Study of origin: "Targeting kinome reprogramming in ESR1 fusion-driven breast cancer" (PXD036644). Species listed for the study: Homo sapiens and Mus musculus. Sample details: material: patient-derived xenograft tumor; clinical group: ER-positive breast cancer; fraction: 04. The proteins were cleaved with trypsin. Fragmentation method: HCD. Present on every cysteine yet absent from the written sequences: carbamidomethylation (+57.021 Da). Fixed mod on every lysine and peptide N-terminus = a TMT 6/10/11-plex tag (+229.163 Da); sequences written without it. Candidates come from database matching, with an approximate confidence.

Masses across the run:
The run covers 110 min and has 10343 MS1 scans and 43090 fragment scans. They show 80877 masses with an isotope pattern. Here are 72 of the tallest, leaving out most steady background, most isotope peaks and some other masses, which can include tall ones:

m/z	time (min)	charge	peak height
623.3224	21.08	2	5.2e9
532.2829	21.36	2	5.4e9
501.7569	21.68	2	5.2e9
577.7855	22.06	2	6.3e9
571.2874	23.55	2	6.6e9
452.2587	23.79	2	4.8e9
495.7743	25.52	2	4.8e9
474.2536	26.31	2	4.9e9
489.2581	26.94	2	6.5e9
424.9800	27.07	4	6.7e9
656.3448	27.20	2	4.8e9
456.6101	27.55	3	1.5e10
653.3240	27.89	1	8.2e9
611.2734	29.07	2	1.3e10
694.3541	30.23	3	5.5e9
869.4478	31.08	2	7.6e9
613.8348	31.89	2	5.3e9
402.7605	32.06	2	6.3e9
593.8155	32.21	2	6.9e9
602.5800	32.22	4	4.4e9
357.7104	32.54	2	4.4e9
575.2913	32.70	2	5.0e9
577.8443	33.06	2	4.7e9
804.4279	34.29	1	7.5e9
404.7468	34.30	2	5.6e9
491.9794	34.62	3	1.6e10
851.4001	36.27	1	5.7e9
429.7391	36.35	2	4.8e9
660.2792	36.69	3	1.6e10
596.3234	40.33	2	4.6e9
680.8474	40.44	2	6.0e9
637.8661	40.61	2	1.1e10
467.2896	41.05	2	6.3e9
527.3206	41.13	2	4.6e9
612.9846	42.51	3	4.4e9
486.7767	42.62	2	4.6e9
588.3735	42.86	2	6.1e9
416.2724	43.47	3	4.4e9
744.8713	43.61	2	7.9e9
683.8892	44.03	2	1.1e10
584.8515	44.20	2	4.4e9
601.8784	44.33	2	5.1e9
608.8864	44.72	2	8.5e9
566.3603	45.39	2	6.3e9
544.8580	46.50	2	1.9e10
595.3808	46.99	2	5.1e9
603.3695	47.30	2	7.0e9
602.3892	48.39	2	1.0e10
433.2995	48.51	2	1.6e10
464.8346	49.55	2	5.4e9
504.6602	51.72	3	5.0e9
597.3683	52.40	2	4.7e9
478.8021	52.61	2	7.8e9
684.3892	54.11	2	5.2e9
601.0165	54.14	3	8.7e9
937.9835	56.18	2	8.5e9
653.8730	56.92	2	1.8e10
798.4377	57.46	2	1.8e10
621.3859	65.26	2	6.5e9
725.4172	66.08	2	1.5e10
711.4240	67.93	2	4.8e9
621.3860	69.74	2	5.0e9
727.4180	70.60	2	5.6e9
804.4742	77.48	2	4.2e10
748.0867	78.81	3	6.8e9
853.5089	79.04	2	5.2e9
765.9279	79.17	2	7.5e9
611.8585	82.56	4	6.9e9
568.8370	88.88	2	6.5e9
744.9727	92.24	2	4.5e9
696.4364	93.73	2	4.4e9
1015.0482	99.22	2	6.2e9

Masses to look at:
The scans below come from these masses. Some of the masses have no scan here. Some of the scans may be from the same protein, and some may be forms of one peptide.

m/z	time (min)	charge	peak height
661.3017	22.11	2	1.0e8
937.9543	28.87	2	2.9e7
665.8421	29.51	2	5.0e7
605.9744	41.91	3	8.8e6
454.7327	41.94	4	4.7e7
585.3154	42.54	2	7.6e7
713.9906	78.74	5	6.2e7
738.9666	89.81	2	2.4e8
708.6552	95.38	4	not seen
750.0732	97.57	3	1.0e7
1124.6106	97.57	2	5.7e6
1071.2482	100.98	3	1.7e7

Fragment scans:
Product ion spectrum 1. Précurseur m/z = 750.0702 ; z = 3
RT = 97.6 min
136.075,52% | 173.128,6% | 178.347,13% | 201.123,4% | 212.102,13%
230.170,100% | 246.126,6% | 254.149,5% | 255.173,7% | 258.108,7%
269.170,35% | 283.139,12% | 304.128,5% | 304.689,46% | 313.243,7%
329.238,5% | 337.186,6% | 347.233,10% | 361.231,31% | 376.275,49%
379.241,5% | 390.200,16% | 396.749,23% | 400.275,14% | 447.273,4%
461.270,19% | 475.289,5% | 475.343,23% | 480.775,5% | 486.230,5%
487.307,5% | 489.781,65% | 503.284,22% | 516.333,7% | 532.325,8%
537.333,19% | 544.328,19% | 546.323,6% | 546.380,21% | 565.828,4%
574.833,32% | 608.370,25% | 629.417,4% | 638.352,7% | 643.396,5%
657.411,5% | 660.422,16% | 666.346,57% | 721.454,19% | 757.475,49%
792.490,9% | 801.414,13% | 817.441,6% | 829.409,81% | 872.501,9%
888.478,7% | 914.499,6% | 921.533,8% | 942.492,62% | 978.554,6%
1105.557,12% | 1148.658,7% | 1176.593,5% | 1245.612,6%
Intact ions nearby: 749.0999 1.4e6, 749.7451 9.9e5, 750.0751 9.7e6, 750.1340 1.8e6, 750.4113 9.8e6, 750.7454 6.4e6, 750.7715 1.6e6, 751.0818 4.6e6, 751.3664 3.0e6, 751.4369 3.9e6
Rank 1: CLYYLYASLDPNAVK, 99%
Identified fragments: 136.075 is imm(Y), 173.128 is int(SL-CO), 201.123 is int(SL), 212.102 is int(PN), 230.170 is cleaved tag, 283.139 is int(PNA), 376.275 is y1, 379.241 is y5(2+), 390.200 is b1, 475.289 is a2, 475.343 is y2, 503.284 is b2, 546.380 is y3, 638.352 is a3, 643.396 is y4-NH3, 660.422 is y4, 666.346 is b3, 757.475 is y5, 801.414 is a4, 829.409 is b4, 872.501 is y6, 914.499 is a5, 942.492 is b5, 1105.557 is b6, 1176.593 is b7, 1245.612 is b8-H2O

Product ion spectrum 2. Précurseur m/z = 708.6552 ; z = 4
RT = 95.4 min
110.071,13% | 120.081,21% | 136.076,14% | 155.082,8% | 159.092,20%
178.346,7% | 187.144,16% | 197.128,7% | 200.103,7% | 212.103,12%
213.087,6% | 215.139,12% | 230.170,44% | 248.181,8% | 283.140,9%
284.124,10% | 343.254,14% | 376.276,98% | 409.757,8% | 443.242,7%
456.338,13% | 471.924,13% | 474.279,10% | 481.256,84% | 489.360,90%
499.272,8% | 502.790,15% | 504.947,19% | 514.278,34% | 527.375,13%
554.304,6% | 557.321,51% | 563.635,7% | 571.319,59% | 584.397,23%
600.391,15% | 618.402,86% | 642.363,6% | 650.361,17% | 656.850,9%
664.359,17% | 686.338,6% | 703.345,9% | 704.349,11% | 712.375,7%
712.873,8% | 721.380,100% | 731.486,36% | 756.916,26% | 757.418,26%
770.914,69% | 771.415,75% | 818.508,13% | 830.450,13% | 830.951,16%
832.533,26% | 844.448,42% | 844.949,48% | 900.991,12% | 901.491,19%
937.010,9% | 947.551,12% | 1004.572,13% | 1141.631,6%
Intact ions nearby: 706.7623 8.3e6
Rank 1: LLAGPHEGHWNVFLAQTLELK, 99%
Identified fragments: 110.071 is imm(H), 120.081 is imm(F), 155.082 is int(GP), 159.092 is imm(W), 187.144 is int(TL-CO), 197.128 is int(TL-H2O), 200.103 is int(AQ), 215.139 is int(TL), 230.170 is cleaved tag, 343.254 is b1, 376.276 is y1, 409.757 is b6(2+), 443.242 is b10(3+), 456.338 is b2, 474.279 is b7(2+), 481.256 is b11(3+), 489.360 is y2, 502.790 is b8(2+), 514.278 is b12(3+), 527.375 is b3, 571.319 is b9(2+), 584.397 is b4, 600.391 is y3-H2O, 618.402 is y3, 664.359 is b10(2+), 712.375 is b11-H2O(2+), 712.873 is b11-NH3(2+), 721.380 is b11(2+), 731.486 is y4, 770.914 is b12(2+), 771.415 is b12(2+) M+1, 818.508 is b6, 830.450 is y20(3+), 832.533 is y5, 844.448 is b13(2+), 844.949 is b13(2+) M+1, 900.991 is b14(2+), 901.491 is b14(2+) M+1, 947.551 is b7, 1004.572 is b8, 1141.631 is b9

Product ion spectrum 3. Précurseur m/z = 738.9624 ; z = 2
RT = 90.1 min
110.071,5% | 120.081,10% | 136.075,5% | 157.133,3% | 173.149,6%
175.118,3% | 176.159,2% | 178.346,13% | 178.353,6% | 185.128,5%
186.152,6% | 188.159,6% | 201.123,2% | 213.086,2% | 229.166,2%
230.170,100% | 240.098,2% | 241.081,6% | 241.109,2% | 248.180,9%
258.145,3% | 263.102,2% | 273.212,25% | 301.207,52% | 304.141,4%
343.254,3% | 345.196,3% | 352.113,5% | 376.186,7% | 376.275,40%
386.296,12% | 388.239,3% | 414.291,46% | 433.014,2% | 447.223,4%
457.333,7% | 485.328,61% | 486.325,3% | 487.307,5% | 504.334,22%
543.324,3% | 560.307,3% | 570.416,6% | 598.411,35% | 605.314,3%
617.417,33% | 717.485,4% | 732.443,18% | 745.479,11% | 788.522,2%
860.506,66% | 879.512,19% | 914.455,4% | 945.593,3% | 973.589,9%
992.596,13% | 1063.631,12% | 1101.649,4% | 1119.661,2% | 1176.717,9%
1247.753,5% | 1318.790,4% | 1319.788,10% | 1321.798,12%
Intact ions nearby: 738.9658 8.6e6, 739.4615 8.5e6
Rank 1: ALALFDIQK, 99%
Identified fragments: 120.081 is imm(F), 157.133 is int(LA-CO), 185.128 is int(LA), 230.170 is cleaved tag, 263.102 is int(FD), 273.212 is a1, 301.207 is b1, 376.186 is int(LFD), 376.275 is y1, 386.296 is a2, 414.291 is b2, 447.223 is int(ALFD), 457.333 is a3, 485.328 is b3, 486.325 is y2-H2O, 487.307 is y2-NH3, 504.334 is y2, 570.416 is a4, 598.411 is b4, 617.417 is y3, 717.485 is a5, 732.443 is y4, 745.479 is b5, 860.506 is b6, 879.512 is y5, 945.593 is a7, 973.589 is b7, 992.596 is y6, 1063.631 is y7, 1101.649 is b8, 1176.717 is y8

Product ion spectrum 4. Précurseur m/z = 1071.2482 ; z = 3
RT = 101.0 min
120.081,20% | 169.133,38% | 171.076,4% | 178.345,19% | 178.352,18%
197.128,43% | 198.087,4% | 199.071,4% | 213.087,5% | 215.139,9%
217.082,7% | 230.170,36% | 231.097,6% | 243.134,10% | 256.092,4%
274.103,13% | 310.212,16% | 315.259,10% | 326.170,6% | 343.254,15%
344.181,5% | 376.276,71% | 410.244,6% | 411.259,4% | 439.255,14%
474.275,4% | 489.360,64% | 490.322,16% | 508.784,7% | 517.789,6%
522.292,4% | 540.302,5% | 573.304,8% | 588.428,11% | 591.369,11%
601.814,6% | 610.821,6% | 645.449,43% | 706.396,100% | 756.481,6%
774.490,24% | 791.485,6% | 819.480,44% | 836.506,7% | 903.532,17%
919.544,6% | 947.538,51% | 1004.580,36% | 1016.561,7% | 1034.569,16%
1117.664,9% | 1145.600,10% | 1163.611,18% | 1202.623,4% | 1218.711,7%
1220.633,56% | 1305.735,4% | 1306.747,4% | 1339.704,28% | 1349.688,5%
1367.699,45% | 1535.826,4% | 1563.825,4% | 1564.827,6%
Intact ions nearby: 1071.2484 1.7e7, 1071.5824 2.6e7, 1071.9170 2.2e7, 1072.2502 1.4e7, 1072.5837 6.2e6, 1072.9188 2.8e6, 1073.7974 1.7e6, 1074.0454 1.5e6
Rank 1: IFTDLQSEGFPVIETSTLTEEGVIK, 99%
Identified fragments: 120.081 is imm(F), 169.133 is int(PV-CO), 197.128 is int(PV), 199.071 is int(TD-H2O), 213.087 is int(ET-H2O), 215.139 is int(TL), 217.082 is int(TD), 230.170 is cleaved tag, 231.097 is int(ET), 243.134 is int(IE), 256.092 is int(SEG-H2O), 274.103 is int(SEG), 310.212 is int(PVI), 315.259 is a1, 326.170 is int(IET-H2O), 343.254 is b1, 344.181 is int(IET), 376.276 is y1, 439.255 is int(PVIE), 489.360 is y2, 490.322 is b2, 540.302 is int(PVIET), 588.428 is y3, 591.369 is b3, 645.449 is y4, 706.396 is b4, 756.481 is y5-H2O, 774.490 is y5, 791.485 is a5, 819.480 is b5, 903.532 is y6, 919.544 is a6, 947.538 is b6, 1004.580 is y7, 1016.561 is b7-H2O, 1034.569 is b7, 1117.664 is y8, 1145.600 is b8-H2O, 1163.611 is b8, 1202.623 is b9-H2O, 1218.711 is y9, 1220.633 is b9, 1305.735 is y10, 1306.747 is y10 M+1, 1339.704 is a10, 1349.688 is b10-H2O, 1367.699 is b10, 1535.826 is y12, 1563.825 is b12, 1564.827 is b12 M+1

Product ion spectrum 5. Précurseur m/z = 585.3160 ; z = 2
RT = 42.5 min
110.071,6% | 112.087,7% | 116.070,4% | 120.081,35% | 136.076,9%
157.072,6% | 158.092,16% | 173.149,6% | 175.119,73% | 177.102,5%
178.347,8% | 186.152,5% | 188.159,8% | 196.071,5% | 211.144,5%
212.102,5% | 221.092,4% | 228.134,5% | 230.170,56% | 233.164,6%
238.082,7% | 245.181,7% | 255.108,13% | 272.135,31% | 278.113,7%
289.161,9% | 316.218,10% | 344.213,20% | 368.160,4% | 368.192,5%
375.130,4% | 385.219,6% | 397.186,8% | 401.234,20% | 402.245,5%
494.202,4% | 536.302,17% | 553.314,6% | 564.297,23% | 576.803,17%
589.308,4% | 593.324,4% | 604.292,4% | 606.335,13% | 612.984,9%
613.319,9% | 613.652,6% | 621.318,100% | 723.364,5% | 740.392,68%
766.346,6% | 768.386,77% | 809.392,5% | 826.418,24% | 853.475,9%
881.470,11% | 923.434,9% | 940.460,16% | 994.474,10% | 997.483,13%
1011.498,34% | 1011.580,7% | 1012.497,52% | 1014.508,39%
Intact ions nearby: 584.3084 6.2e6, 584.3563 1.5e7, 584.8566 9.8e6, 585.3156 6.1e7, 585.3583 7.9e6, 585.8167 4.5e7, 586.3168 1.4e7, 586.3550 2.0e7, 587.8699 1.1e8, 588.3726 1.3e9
Rank 1: NGYGFINR, 99%
Identified fragments: 112.087 is imm(R-NH3), 120.081 is imm(F), 136.076 is imm(Y), 158.092 is y1-NH3, 175.119 is y1, 221.092 is int(GY), 228.134 is int(IN), 230.170 is cleaved tag, 272.135 is y2-NH3, 278.113 is int(GYG), 289.161 is y2, 316.218 is a1, 344.213 is b1, 368.160 is int(YGF), 385.219 is y3-NH3, 401.234 is b2, 402.245 is y3, 536.302 is a3, 564.297 is b3, 576.803 is prec-NH3(2+), 589.308 is y5-NH3, 593.324 is a4, 604.292 is b4-NH3, 606.335 is y5, 621.318 is b4, 740.392 is a5, 768.386 is b5, 809.392 is y7-NH3, 826.418 is y7, 853.475 is a6, 881.470 is b6

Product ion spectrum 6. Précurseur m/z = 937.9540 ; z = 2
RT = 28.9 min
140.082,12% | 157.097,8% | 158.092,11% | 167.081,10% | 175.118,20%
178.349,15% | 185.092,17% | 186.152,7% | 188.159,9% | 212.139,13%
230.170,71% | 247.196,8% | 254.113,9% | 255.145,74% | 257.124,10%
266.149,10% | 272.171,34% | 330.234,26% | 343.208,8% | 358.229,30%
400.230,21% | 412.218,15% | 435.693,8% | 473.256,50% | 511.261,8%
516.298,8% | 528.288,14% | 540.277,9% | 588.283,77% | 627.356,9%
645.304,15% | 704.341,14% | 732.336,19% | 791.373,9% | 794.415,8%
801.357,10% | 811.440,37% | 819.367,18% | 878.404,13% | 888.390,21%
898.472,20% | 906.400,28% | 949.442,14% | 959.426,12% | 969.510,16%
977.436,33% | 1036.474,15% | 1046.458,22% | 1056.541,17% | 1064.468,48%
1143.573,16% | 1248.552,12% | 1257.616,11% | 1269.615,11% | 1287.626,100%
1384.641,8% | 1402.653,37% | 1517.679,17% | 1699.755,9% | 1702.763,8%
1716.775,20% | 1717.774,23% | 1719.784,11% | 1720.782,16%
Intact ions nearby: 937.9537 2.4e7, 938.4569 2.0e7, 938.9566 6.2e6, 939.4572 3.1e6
Rank 1: QDDGSSSASPSVQGAPR, 99%
Identified fragments: 157.097 is int(SP-CO), 158.092 is y1-NH3, 167.081 is int(SP-H2O), 175.118 is y1, 185.092 is int(SP), 230.170 is cleaved tag, 255.145 is y2-NH3, 257.124 is int(QGA), 272.171 is y2, 330.234 is a1, 343.208 is y3, 358.229 is b1, 400.230 is y4, 412.218 is int(PSVQ), 473.256 is b2, 511.261 is y5-NH3, 528.288 is y5, 540.277 is int(PSVQGA), 588.283 is b3, 627.356 is y6, 645.304 is b4, 704.341 is a5, 732.336 is b5, 791.373 is a6, 794.415 is y8-NH3, 801.357 is b6-H2O, 811.440 is y8, 819.367 is b6, 878.404 is a7, 888.390 is b7-H2O, 898.472 is y9, 906.400 is b7, 949.442 is a8, 959.426 is b8-H2O, 969.510 is y10, 977.436 is b8, 1036.474 is a9, 1046.458 is b9-H2O, 1056.541 is y11, 1064.468 is b9, 1143.573 is y12, 1248.552 is b11, 1269.615 is y14-H2O, 1287.626 is y14, 1384.641 is y15-H2O, 1402.653 is y15, 1517.679 is y16

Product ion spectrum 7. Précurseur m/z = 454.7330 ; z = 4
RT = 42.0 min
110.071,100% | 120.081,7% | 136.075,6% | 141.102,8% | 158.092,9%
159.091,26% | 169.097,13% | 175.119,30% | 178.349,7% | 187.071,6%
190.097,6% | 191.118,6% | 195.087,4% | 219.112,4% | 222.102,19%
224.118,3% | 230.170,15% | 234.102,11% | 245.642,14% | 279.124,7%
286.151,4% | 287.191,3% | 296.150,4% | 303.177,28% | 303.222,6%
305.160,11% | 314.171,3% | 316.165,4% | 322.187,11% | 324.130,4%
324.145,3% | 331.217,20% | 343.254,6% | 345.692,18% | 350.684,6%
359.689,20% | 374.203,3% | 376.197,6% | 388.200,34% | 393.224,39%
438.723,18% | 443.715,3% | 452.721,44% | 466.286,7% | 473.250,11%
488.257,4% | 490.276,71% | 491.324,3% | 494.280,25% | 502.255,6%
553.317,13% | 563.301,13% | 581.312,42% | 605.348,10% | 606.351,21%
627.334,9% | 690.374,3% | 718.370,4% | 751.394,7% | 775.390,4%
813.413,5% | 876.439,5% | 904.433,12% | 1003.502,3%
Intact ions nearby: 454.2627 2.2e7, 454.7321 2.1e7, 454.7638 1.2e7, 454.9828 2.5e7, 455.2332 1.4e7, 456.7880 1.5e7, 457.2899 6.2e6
Rank 1: TYSHGEVWHPAFR, 99%
Identified fragments: 110.071 is imm(H), 120.081 is imm(F), 136.075 is imm(Y), 141.102 is int(PA-CO), 158.092 is y1-NH3, 159.091 is imm(W), 169.097 is int(PA), 175.119 is y1, 187.071 is int(GE), 191.118 is int(AF-CO), 195.087 is int(HG), 219.112 is int(AF), 230.170 is cleaved tag, 245.642 is y4(2+), 296.150 is int(WH-CO), 303.222 is a1, 305.160 is y2-NH3, 314.171 is y5(2+), 316.165 is int(PAF), 322.187 is y2, 324.130 is int(HGE), 324.145 is int(WH), 331.217 is b1, 350.684 is b4-H2O(2+), 359.689 is b4(2+), 376.197 is y3-NH3, 388.200 is b5(2+), 393.224 is y3, 443.715 is b6-H2O(2+), 452.721 is b6(2+), 466.286 is a2, 473.250 is y4-NH3, 490.276 is y4, 494.280 is b2, 502.255 is b7(2+), 553.317 is a3, 563.301 is b3-H2O, 581.312 is b3, 627.334 is y5, 690.374 is a4, 718.370 is b4, 775.390 is b5, 813.413 is y6, 876.439 is a6, 904.433 is b6, 1003.502 is b7

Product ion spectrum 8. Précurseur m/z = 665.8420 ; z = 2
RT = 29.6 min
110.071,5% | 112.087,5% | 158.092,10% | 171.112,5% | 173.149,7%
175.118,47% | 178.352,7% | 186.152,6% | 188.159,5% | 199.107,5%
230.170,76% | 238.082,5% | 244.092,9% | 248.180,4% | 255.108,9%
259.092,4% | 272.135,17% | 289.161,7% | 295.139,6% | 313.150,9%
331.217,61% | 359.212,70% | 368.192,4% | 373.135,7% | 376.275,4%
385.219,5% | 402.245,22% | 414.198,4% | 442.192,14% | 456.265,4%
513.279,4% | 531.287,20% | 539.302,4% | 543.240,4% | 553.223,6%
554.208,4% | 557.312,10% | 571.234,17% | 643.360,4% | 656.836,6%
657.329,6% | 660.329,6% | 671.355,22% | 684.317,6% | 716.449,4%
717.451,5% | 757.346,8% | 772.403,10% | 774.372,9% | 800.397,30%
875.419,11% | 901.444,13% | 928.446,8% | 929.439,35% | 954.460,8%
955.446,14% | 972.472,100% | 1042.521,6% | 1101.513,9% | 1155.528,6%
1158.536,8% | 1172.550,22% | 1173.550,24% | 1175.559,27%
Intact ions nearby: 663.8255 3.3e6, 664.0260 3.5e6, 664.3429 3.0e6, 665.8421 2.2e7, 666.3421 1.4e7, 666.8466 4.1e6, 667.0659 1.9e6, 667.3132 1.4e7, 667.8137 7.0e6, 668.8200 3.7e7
Rank 1: EPTNEELNR, 99%
Identified fragments: 112.087 is imm(R-NH3), 158.092 is y1-NH3, 171.112 is int(PT-CO), 175.118 is y1, 199.107 is int(PT), 230.170 is cleaved tag, 244.092 is int(NE), 259.092 is int(EE), 272.135 is y2-NH3, 289.161 is y2, 295.139 is int(PTN-H2O), 313.150 is int(PTN), 331.217 is a1, 359.212 is b1, 373.135 is int(NEE), 385.219 is y3-NH3, 402.245 is y3, 442.192 is int(PTNE), 456.265 is b2, 513.279 is y4-H2O, 531.287 is y4, 539.302 is b3-H2O, 557.312 is b3, 571.234 is int(PTNEE), 643.360 is a4, 656.836 is prec-H2O(2+), 657.329 is prec-NH3(2+), 660.329 is y5, 671.355 is b4, 684.317 is int(PTNEEL), 757.346 is y6-NH3, 772.403 is a5, 774.372 is y6, 800.397 is b5, 875.419 is y7, 901.444 is a6, 929.439 is b6, 954.460 is y8-H2O, 955.446 is y8-NH3, 972.472 is y8, 1042.521 is b7

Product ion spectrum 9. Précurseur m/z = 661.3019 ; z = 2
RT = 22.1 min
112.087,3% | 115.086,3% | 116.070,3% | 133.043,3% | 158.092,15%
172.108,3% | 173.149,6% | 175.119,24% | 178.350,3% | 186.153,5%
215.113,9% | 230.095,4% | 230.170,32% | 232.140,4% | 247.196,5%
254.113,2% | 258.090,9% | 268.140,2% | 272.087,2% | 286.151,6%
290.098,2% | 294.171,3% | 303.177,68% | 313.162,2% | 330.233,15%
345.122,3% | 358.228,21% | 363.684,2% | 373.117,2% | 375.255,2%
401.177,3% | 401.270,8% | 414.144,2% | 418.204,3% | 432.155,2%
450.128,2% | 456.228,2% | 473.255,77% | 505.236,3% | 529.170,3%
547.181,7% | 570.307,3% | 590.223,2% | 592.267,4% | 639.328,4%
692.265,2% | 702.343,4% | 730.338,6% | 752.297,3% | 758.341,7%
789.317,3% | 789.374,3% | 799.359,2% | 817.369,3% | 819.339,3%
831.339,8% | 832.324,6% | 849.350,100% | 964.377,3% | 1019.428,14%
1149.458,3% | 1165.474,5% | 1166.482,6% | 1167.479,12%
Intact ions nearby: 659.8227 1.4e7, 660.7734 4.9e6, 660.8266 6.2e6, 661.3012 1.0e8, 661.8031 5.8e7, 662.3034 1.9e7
Rank 1: QDPCSSDAGR, 99%
Identified fragments: 112.087 is imm(R-NH3), 133.043 is imm(C(cam)), 158.092 is y1-NH3, 175.119 is y1, 215.113 is y2-NH3, 230.095 is int(PC-CO), 230.170 is cleaved tag, 232.140 is y2, 258.090 is int(PC), 272.087 is int(SSD-H2O), 286.151 is y3-NH3, 290.098 is int(SSD), 303.177 is y3, 330.233 is a1, 345.122 is int(PCS), 358.228 is b1, 373.117 is int(DPC), 401.177 is y4-NH3, 418.204 is y4, 432.155 is int(PCSS), 450.128 is int(CSSD), 456.228 is b2-NH3, 473.255 is b2, 505.236 is y5, 547.181 is int(PCSSD), 570.307 is b3, 592.267 is y6, 702.343 is a4, 730.338 is b4, 752.297 is y7, 789.374 is a5, 799.359 is b5-H2O, 817.369 is b5, 831.339 is y8-H2O, 832.324 is y8-NH3, 849.350 is y8, 964.377 is y9, 1019.428 is b7

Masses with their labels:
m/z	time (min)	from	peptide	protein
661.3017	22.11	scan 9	QDPCSSDAGR	CHRDL2
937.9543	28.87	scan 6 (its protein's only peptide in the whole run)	QDDGSSSASPSVQGAPR	WASH6P (rests on one peptide)
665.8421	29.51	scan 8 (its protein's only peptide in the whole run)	EPTNEELNR	NOL6 (rests on one peptide)
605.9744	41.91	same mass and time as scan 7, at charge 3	TYSHGEVWHPAFR	CHRDL2
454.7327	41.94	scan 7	TYSHGEVWHPAFR	CHRDL2
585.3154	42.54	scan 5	NGYGFINR	YBX3 (or a close relative)
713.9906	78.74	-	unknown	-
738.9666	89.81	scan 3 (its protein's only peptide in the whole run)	ALALFDIQK	ZNF8 (rests on one peptide)
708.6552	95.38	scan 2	LLAGPHEGHWNVFLAQTLELK	CHRDL2
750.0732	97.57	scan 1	CLYYLYASLDPNAVK	PDS5A
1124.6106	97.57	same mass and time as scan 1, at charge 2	CLYYLYASLDPNAVK	PDS5A
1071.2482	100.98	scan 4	IFTDLQSEGFPVIETSTLTEEGVIK	GTPBP4

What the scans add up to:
- Scans 2, 7 and 9: 3 peptides of Chordin-like protein 2 (CHRDL2, Q6WN34, Homo sapiens). These scans cover residues 198-207, 258-270 and 398-418 of its 429 residues.